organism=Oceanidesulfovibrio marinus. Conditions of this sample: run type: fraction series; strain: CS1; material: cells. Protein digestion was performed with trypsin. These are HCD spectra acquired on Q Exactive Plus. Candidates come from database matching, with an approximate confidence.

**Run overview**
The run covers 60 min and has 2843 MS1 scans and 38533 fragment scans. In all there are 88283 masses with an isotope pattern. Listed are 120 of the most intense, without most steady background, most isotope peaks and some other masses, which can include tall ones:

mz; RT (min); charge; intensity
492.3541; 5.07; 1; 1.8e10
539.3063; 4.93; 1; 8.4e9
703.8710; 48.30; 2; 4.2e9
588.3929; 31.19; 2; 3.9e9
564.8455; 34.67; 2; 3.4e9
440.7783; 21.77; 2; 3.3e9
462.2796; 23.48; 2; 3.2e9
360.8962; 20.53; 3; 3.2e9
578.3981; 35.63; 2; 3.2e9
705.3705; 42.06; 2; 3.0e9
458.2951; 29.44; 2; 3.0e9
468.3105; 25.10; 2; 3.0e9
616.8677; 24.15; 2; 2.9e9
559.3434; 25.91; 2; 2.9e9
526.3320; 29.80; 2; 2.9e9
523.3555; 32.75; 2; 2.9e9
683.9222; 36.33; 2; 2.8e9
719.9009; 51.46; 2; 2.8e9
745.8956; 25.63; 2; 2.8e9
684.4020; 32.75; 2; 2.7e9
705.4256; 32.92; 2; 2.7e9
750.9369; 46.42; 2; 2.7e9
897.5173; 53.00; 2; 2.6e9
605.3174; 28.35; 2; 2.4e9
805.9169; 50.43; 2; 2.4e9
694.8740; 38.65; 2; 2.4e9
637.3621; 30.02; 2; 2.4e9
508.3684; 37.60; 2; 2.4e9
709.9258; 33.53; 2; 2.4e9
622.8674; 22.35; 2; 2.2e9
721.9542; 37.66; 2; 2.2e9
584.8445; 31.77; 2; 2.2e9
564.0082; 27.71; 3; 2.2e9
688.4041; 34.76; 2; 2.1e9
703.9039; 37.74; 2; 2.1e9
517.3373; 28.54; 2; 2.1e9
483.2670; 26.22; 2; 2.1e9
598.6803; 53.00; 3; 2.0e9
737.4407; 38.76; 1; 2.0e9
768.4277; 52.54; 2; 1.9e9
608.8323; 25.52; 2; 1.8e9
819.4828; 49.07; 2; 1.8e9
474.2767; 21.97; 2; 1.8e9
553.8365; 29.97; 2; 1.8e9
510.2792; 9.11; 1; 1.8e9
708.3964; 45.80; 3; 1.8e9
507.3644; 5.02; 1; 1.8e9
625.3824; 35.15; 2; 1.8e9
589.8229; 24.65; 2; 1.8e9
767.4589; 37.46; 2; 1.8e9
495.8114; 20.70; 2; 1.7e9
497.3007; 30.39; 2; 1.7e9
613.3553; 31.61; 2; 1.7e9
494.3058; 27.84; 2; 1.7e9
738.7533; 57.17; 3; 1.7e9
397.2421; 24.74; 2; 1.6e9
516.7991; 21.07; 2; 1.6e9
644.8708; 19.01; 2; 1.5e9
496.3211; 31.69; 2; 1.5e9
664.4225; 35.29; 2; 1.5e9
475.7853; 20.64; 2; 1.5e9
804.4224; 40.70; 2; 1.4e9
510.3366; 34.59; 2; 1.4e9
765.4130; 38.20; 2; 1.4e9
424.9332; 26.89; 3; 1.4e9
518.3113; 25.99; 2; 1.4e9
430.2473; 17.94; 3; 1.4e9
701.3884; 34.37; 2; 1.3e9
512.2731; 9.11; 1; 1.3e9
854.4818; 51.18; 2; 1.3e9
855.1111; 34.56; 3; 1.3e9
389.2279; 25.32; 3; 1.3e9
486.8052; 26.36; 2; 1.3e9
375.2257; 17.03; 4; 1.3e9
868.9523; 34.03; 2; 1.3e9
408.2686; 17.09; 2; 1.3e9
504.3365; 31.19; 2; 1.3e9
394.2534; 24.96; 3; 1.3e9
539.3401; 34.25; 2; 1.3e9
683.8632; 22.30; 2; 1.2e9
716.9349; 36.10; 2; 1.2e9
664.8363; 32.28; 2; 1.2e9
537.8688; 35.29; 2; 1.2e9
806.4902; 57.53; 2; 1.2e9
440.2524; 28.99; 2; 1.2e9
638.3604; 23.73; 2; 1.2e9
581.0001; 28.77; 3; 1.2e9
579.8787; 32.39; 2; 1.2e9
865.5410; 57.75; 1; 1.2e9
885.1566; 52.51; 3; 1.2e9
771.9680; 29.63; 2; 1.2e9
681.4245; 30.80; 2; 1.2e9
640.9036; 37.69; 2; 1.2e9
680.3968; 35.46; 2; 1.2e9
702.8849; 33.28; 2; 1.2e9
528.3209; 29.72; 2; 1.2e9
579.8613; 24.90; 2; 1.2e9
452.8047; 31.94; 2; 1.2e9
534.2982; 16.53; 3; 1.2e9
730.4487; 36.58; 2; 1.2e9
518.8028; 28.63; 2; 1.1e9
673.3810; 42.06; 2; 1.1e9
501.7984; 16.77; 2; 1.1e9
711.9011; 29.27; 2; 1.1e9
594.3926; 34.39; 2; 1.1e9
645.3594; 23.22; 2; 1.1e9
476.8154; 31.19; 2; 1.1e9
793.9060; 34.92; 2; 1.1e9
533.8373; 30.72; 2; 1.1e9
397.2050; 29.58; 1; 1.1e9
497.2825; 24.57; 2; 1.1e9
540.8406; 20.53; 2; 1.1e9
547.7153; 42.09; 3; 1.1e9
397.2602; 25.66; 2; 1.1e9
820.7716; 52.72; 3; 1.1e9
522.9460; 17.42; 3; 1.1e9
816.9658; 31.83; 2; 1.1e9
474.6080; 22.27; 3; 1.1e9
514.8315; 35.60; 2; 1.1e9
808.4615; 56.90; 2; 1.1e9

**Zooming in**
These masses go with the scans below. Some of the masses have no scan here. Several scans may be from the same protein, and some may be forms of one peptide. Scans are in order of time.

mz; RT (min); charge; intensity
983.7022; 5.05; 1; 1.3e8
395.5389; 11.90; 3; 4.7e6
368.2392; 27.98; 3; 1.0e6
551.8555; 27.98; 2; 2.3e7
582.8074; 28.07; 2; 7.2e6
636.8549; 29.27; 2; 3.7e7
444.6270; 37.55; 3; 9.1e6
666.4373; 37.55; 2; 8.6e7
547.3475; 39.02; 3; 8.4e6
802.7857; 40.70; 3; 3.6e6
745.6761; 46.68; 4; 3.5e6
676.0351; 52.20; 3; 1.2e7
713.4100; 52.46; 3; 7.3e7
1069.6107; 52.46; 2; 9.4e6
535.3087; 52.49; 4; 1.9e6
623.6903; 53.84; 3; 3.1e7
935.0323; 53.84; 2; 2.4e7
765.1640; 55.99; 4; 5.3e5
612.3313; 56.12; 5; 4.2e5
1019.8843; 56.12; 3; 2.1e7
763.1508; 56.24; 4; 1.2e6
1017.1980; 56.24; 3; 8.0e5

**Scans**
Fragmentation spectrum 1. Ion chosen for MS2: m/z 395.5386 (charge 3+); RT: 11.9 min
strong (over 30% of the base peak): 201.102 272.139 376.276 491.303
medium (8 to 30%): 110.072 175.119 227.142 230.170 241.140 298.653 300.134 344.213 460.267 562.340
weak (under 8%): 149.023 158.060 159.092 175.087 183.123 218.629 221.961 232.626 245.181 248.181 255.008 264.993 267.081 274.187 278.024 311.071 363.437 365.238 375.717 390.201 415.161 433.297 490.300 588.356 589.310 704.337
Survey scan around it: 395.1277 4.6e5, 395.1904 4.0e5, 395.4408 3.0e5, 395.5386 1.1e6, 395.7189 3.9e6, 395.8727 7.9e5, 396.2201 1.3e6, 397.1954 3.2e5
Peptide matches:
1) [TMT6plex]-NHDEWVR - confident
Source protein: FAD-binding protein (DQK91_10490, A0A6P1ZFW2)
What each peak is: 110.072 imm(H); 159.092 imm(W); 175.119 y1+; 230.170 intact tag; 232.626 b2-NH3++; 241.140 b2++; 274.187 y2+; 298.653 b3++; 344.213 b1+; 460.267 y3+; 589.310 y4+; 704.337 y5+

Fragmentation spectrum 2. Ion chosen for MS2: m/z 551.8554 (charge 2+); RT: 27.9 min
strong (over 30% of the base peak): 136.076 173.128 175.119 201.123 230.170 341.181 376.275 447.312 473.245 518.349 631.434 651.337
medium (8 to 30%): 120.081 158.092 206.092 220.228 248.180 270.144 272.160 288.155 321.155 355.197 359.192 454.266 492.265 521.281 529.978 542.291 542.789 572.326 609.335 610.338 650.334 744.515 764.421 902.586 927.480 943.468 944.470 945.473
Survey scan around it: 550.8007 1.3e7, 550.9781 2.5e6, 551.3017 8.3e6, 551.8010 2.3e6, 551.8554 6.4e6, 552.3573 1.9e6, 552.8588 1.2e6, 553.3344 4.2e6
Peptide matches:
1) TVSAIIAAK[TMT6plex] - confident
Source protein: FAD-binding protein (DQK91_10490, A0A6P1ZFW2)
What each peak is: 173.128 a2+; 201.123 b2+; 230.170 intact tag; 270.144 b3-H2O+; 272.160 SAI internal; 288.155 b3+; 341.181 b4-H2O+; 359.192 b4+; 376.275 y1+; 447.312 y2+; 454.266 b5-H2O+; 518.349 y3+; 631.434 y4+; 744.515 y5+; 902.586 y7+

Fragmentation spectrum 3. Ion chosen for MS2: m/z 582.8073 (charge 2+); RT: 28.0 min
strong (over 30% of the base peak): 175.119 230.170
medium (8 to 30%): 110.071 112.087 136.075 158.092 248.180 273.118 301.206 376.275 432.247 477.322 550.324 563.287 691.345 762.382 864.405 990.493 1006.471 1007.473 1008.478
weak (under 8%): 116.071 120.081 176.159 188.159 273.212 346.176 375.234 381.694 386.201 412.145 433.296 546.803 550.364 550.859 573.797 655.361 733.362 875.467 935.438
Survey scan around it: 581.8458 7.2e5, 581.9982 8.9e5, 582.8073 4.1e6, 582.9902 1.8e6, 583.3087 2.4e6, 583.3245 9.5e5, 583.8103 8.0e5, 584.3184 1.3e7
Peptide matches:
1) [TMT6plex]-AMMQALDR - confident
Source protein: FAD-binding protein (DQK91_10490, A0A6P1ZFW2)
What each peak is: 112.087 imm(R-NH3); 158.092 y1-NH3+; 175.119 y1+; 230.170 intact tag; 273.118 y2-NH3+; 273.212 a1+; 301.206 b1+; 386.201 y3-NH3+; 432.247 b2+; 563.287 b3+; 573.797 precursor-H2O++; 691.345 b4+; 733.362 y6+; 762.382 b5+; 864.405 y7+; 875.467 b6+; 990.493 b7+

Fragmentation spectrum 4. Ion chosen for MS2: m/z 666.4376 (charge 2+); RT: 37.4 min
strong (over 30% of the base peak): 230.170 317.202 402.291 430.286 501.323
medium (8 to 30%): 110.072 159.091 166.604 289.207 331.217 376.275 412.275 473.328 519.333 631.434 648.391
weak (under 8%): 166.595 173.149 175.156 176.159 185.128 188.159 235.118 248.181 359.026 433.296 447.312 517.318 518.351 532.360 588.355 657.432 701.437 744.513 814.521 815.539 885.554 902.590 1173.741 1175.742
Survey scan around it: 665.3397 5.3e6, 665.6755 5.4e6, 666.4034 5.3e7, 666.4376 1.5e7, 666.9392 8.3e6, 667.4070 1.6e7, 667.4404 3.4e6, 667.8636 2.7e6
Relative to scan 2, this peptide measures about 229.16 Da heavier. Shared peaks include that scan's y1+, y2+, y3+, y4+, y5+ and y7+. Shifted by that mass: scan 2's b2+ to 430.286, b3+ to 517.318, b4+ to 588.355.
Peptide matches:
1) [TMT6plex]-TVSAIIAAK[TMT6plex] - confident
Source protein: FAD-binding protein (DQK91_10490, A0A6P1ZFW2)
What each peak is: 185.128 AI internal; 230.170 intact tag; 331.217 b1+; 376.275 y1+; 402.291 a2+; 412.275 b2-H2O+; 430.286 b2+; 447.312 y2+; 517.318 b3+; 518.351 y3+; 588.355 b4+; 631.434 y4+; 657.432 precursor-H2O++; 701.437 b5+; 744.513 y5+; 814.521 b6+; 885.554 b7+; 902.590 y7+

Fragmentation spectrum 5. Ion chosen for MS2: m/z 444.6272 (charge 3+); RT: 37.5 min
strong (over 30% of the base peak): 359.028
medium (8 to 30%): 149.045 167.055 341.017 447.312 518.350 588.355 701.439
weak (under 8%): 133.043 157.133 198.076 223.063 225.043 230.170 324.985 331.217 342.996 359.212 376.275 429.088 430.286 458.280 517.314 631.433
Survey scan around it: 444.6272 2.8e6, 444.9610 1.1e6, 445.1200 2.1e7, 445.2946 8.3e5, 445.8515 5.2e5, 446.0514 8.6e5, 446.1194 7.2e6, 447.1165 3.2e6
The same neutral mass as scan 4, in a different charge state and at about the same time. Shared peaks include scan 4's b2+, b3+, b4+, b5+, y1+, y2+, y3+ and y4+.
Peptide matches:
1) [TMT6plex]-TVSAIIAAK[TMT6plex] - confident
Source protein: FAD-binding protein (DQK91_10490, A0A6P1ZFW2)
What each peak is: 230.170 intact tag; 331.217 b1+; 376.275 y1+; 430.286 b2+; 447.312 y2+; 517.314 b3+; 518.350 y3+; 588.355 b4+; 631.433 y4+; 701.439 b5+

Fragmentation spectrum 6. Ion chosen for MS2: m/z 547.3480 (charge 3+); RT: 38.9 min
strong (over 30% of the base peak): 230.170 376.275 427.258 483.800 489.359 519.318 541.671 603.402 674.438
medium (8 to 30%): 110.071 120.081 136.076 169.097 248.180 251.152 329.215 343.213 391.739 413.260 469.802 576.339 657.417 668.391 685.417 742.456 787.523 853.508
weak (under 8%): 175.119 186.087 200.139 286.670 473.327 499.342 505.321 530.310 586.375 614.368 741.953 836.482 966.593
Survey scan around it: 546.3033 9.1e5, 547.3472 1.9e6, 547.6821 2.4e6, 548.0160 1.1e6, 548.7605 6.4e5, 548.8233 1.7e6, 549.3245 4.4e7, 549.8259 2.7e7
Peptide matches:
1) [TMT6plex]-RDALPALANLK[TMT6plex] - confident
Source protein: FAD-binding protein (DQK91_10490, A0A6P1ZFW2)
What each peak is: 169.097 PA internal; 186.087 AN internal; 230.170 intact tag; 251.152 b2++; 286.670 b3++; 343.213 b4++; 376.275 y1+; 391.739 b5++; 427.258 b6++; 483.800 b7++; 489.359 y2+; 519.318 b8++; 541.671 precursor-NH3+++; 576.339 b9++; 586.375 y3-NH3+; 603.402 y3+; 657.417 y4-NH3+; 668.391 b4-NH3+; 674.438 y4+; 685.417 b4+; 787.523 y5+; 836.482 b6-NH3+; 853.508 b6+; 966.593 b7+

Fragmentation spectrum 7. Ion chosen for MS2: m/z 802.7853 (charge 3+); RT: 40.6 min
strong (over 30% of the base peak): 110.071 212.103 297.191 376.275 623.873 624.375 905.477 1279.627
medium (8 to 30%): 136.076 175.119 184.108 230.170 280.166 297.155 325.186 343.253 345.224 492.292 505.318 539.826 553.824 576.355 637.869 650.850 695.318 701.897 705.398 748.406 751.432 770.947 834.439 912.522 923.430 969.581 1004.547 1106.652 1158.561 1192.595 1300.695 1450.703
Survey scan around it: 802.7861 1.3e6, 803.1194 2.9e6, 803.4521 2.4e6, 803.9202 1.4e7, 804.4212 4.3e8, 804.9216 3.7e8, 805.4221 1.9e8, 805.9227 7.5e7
Peptide matches:
1) [TMT6plex]-LLIEVDGHPAQVAEEAEK[TMT6plex] - confident
Source protein: FAD-binding protein (DQK91_10490, A0A6P1ZFW2)
What each peak is: 110.071 imm(H); 230.170 intact tag; 280.166 y3-NH3++; 297.155 PAQ internal; 343.253 b1+; 376.275 y1+; 505.318 y2+; 553.824 b8++; 576.355 y3+; 637.869 b10++; 650.850 y10++; 701.897 b11++; 705.398 y4+; 751.432 b12++; 834.439 y5+; 905.477 y6+; 969.581 b7+; 1004.547 y7+; 1300.695 y10+

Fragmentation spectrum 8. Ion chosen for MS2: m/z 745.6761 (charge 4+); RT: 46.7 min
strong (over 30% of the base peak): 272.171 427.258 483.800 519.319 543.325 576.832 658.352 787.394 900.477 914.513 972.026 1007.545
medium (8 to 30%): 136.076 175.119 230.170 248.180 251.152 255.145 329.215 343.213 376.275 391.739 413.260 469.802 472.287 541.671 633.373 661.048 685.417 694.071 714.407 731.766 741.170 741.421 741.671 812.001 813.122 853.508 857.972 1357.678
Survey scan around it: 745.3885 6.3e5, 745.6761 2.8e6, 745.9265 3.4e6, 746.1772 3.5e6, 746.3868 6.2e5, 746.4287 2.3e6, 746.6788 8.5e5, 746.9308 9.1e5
Compared with scan 6, this peptide measures about 1339.65 Da heavier. Recurring here: scan 6's b2++, b4+, b4++, b5++, b6+, b6++, b7++ and b8++.
Peptide matches:
1) [TMT6plex]-RDALPALAN[Deamidated]LK[TMT6plex]PTC[Carbamidomethyl]VLEDATVPR - confident
Source protein: FAD-binding protein (DQK91_10490, A0A6P1ZFW2)
What each peak is: 175.119 y1+; 230.170 intact tag; 251.152 b2++; 255.145 y2-NH3+; 272.171 y2+; 343.213 b4++; 391.739 b5++; 427.258 b6++; 472.287 y4+; 483.800 b7++; 519.319 b8++; 541.671 b11+++; 543.325 y5+; 576.832 b9++; 633.373 b10++; 658.352 y6+; 661.048 b14+++; 685.417 b4+; 694.071 b15+++; 731.766 b16+++; 741.170 precursor-H2O++++; 741.421 precursor-NH3++++; 741.671 precursor-NH3++++ iso1; 787.394 y7+; 812.001 b11++; 813.122 b18+++; 853.508 b6+; 857.972 y13++; 900.477 y8+; 914.513 y14++; 972.026 y15++; 1007.545 y16++; 1357.678 y12+

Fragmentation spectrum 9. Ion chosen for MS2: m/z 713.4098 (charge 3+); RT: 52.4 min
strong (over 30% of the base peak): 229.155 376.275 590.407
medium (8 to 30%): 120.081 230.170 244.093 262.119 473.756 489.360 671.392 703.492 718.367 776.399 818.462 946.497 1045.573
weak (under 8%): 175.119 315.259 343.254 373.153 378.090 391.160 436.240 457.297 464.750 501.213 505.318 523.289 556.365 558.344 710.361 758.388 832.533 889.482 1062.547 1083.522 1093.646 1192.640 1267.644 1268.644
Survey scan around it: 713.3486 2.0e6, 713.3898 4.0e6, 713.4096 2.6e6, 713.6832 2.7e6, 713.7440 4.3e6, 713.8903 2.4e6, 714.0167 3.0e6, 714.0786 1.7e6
Peptide matches:
1) [TMT6plex]-TASEGTLGVFNELTLK[TMT6plex] - confident
Source protein: FAD-binding protein (DQK91_10490, A0A6P1ZFW2)
What each peak is: 120.081 imm(F); 230.170 intact tag; 244.093 NE internal; 262.119 FN internal; 373.153 FNE-H2O internal; 376.275 y1+; 391.160 FNE internal; 489.360 y2+; 590.407 y3+; 703.492 y4+; 758.388 b6-H2O+; 776.399 b6+; 832.533 y5+; 889.482 b7+; 946.497 b8+; 1045.573 b9+; 1093.646 y7+; 1192.640 b10+

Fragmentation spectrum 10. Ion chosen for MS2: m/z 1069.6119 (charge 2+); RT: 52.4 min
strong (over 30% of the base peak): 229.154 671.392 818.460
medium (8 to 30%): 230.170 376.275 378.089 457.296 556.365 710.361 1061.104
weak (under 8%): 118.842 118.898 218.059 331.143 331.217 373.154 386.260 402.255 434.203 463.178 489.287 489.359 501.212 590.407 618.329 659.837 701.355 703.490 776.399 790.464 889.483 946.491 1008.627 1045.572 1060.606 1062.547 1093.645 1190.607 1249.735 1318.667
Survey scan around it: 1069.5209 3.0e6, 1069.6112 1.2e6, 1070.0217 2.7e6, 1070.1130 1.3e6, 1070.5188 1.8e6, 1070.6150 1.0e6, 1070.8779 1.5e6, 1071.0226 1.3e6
The same neutral mass as scan 9, at another charge and at about the same time. The peaks in common include scan 9's b6+, b7+, b9+, y1+, y2+, y3+, y4+ and y7+.
Peptide matches:
1) [TMT6plex]-TASEGTLGVFNELTLK[TMT6plex] - confident
Source protein: FAD-binding protein (DQK91_10490, A0A6P1ZFW2)
What each peak is: 230.170 intact tag; 331.217 b1+; 376.275 y1+; 402.255 b2+; 489.287 b3+; 489.359 y2+; 590.407 y3+; 618.329 b4+; 703.490 y4+; 776.399 b6+; 889.483 b7+; 1045.572 b9+; 1060.606 precursor-H2O++; 1061.104 precursor-NH3++; 1093.645 y7+; 1249.735 y9+

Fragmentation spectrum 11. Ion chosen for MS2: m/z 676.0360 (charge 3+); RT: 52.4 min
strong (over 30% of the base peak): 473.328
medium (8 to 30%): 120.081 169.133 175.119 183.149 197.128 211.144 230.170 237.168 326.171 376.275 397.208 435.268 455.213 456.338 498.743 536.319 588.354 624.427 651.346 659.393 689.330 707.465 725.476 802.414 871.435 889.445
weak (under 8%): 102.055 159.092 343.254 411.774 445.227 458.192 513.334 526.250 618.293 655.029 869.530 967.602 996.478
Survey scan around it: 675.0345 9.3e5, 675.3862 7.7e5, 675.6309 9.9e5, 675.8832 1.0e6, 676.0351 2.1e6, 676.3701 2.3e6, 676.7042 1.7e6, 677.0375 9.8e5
Peptide matches:
1) [TMT6plex]-ILPATLEFM[Oxidation]DNFTIR - fairly confident
Source protein: FAD-binding protein (DQK91_10490, A0A6P1ZFW2)
What each peak is: 102.055 imm(E); 120.081 imm(F); 175.119 y1+; 230.170 intact tag; 343.254 b1+; 456.338 b2+; 536.319 y4+; 624.427 b4+; 707.465 b5-H2O+; 725.476 b5+; 967.602 b7+

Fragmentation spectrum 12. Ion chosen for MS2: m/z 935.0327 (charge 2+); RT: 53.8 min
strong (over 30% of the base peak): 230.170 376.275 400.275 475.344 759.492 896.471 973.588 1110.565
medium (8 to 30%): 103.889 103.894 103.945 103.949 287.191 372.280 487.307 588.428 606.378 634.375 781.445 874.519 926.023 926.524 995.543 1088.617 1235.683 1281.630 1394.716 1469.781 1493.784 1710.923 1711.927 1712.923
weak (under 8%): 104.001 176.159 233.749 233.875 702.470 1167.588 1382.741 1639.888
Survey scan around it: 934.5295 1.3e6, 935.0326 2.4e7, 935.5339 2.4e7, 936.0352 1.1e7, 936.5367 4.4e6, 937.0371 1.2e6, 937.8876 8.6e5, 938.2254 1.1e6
Peptide matches:
1) [TMT6plex]-GISFFDVDGNLVK[TMT6plex] - confident
Source protein: FAD-binding protein (DQK91_10490, A0A6P1ZFW2)
What each peak is: 230.170 intact tag; 287.191 b1+; 372.280 a2+; 376.275 y1+; 400.275 b2+; 475.344 y2+; 487.307 b3+; 588.428 y3+; 606.378 a4+; 634.375 b4+; 702.470 y4+; 759.492 y5+; 781.445 b5+; 874.519 y6+; 896.471 b6+; 926.023 precursor-H2O++; 926.524 precursor-NH3++; 973.588 y7+; 995.543 b7+; 1088.617 y8+; 1110.565 b8+; 1167.588 b9+; 1235.683 y9+; 1281.630 b10+; 1382.741 y10+; 1394.716 b11+; 1469.781 y11+; 1493.784 b12+

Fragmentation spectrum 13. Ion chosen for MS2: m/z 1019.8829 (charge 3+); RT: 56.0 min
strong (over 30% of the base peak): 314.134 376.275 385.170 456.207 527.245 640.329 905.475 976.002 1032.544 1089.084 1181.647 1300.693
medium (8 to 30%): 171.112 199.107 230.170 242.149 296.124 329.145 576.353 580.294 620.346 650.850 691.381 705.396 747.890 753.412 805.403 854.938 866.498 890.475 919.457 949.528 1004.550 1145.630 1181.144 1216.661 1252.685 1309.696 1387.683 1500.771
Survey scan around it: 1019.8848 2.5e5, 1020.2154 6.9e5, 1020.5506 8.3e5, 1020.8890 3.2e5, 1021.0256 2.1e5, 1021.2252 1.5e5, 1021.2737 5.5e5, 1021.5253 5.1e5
Relative to scan 7, this peptide measures about 651.29 Da heavier. The peaks in common include scan 7's y1+, y3+, y4+, y6+, y7+, y10+ and y10++.
Peptide matches:
1) AGLPTDAAALLLIEVDGHPAQVAEEAEK[TMT6plex] - confident
Source protein: FAD-binding protein (DQK91_10490, A0A6P1ZFW2)
What each peak is: 171.112 GL internal; 199.107 PT internal; 230.170 intact tag; 242.149 b3+; 296.124 PTD-H2O internal; 314.134 PTD internal; 329.145 DAAA internal; 376.275 y1+; 385.170 PTDA internal; 456.207 PTDAA internal; 527.245 PTDAAA internal; 576.353 y3+; 650.850 y10++; 705.396 y4+; 747.890 y12++; 805.403 y13++; 854.938 y14++; 905.475 y6+; 919.457 y15++; 976.002 y16++; 1004.550 y7+; 1032.544 y17++; 1089.084 y18++; 1145.630 y19++; 1181.144 y20++; 1181.647 y20++ iso1; 1216.661 y21++; 1300.693 y10+; 1309.696 y23++

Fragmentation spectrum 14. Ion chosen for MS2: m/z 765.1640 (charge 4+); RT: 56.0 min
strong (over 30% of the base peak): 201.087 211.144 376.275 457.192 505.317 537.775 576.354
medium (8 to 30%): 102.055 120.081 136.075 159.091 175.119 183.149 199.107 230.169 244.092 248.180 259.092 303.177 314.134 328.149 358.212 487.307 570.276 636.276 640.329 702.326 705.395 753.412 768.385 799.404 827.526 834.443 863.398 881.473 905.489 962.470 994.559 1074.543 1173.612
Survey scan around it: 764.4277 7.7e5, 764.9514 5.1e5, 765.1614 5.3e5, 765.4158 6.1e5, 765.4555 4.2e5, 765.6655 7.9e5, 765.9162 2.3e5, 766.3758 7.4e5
The same neutral mass as scan 13, in a different charge state and at about the same time. Recurring here: that scan's y1+, y3+, y4+ and y6+.
Peptide matches:
1) AGLPTDAAALLLIEVDGHPAQVAEEAEK[TMT6plex] - fairly confident
Source protein: FAD-binding protein (DQK91_10490, A0A6P1ZFW2)
What each peak is: 102.055 imm(E); 230.169 intact tag; 314.134 PTD internal; 376.275 y1+; 487.307 y2-H2O+; 505.317 y2+; 576.354 y3+; 705.395 y4+; 768.385 b9+; 834.443 y5+; 881.473 b10+; 905.489 y6+; 994.559 b11+

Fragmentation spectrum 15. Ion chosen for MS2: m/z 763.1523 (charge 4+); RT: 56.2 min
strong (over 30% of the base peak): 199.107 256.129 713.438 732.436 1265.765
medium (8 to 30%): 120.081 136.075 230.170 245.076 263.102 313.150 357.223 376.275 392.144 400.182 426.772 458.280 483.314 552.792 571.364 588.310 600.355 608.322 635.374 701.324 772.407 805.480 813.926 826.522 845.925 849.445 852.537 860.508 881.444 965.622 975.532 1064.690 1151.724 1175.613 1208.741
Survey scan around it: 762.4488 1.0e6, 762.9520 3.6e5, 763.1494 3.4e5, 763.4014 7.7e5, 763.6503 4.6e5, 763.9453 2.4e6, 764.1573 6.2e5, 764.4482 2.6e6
Peptide matches:
1) [TMT6plex]-AIDAIFDEALAM[Oxidation]GGTLSGEHGIGMAK[TMT6plex] - fairly confident
Source protein: FAD-binding protein (DQK91_10490, A0A6P1ZFW2)
What each peak is: 120.081 imm(F); 230.170 intact tag; 376.275 y1+; 392.144 FDE internal; 600.355 b4+; 608.322 y10++; 635.374 y4+; 713.438 b5+; 772.407 y14++; 805.480 y6+; 813.926 y15-CH4SO++; 845.925 y15++; 849.445 y16-CH4SO++; 860.508 b6+; 881.444 y16++; 975.532 b7+; 1175.613 b9+

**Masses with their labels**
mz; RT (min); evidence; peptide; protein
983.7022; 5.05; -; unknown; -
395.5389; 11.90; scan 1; [TMT6plex]-NHDEWVR; FAD-binding protein (A0A6P1ZFW2)
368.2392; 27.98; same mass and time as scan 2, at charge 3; TVSAIIAAK[TMT6plex]; FAD-binding protein (A0A6P1ZFW2)
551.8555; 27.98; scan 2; TVSAIIAAK[TMT6plex]; FAD-binding protein (A0A6P1ZFW2)
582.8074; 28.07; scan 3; [TMT6plex]-AMMQALDR; FAD-binding protein (A0A6P1ZFW2)
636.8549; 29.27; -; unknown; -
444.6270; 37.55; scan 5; [TMT6plex]-TVSAIIAAK[TMT6plex]; FAD-binding protein (A0A6P1ZFW2)
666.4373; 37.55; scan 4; [TMT6plex]-TVSAIIAAK[TMT6plex]; FAD-binding protein (A0A6P1ZFW2)
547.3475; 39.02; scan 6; [TMT6plex]-RDALPALANLK[TMT6plex]; FAD-binding protein (A0A6P1ZFW2)
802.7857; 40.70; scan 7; [TMT6plex]-LLIEVDGHPAQVAEEAEK[TMT6plex]; FAD-binding protein (A0A6P1ZFW2)
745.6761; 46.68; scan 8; [TMT6plex]-RDALPALAN[Deamidated]LK[TMT6plex]PTC[Carbamidomethyl]VLEDATVPR; FAD-binding protein (A0A6P1ZFW2)
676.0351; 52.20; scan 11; [TMT6plex]-ILPATLEFM[Oxidation]DNFTIR; FAD-binding protein (A0A6P1ZFW2)
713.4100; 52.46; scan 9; [TMT6plex]-TASEGTLGVFNELTLK[TMT6plex]; FAD-binding protein (A0A6P1ZFW2)
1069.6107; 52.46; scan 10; [TMT6plex]-TASEGTLGVFNELTLK[TMT6plex]; FAD-binding protein (A0A6P1ZFW2)
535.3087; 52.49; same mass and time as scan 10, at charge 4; [TMT6plex]-TASEGTLGVFNELTLK[TMT6plex]; FAD-binding protein (A0A6P1ZFW2)
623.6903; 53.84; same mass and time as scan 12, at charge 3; [TMT6plex]-GISFFDVDGNLVK[TMT6plex]; FAD-binding protein (A0A6P1ZFW2)
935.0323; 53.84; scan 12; [TMT6plex]-GISFFDVDGNLVK[TMT6plex]; FAD-binding protein (A0A6P1ZFW2)
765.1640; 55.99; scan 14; AGLPTDAAALLLIEVDGHPAQVAEEAEK[TMT6plex]; FAD-binding protein (A0A6P1ZFW2)
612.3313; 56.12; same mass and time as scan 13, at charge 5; AGLPTDAAALLLIEVDGHPAQVAEEAEK[TMT6plex]; FAD-binding protein (A0A6P1ZFW2)
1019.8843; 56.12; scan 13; AGLPTDAAALLLIEVDGHPAQVAEEAEK[TMT6plex]; FAD-binding protein (A0A6P1ZFW2)
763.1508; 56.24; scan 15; [TMT6plex]-AIDAIFDEALAM[Oxidation]GGTLSGEHGIGMAK[TMT6plex]; FAD-binding protein (A0A6P1ZFW2)
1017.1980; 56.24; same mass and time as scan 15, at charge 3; [TMT6plex]-AIDAIFDEALAM[Oxidation]GGTLSGEHGIGMAK[TMT6plex]; FAD-binding protein (A0A6P1ZFW2)

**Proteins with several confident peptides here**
- Scans 1, 2, 3, 4, 5, 6, 7, 8, 9, 10, 11, 12, 13, 14 and 15: 11 peptides of FAD-binding protein (DQK91_10490, A0A6P1ZFW2). These scans cover residues 166-178, 197-212, 236-259, 267-294, 324-346, 351-358, 388-394 and 398-423 of its 463 residues.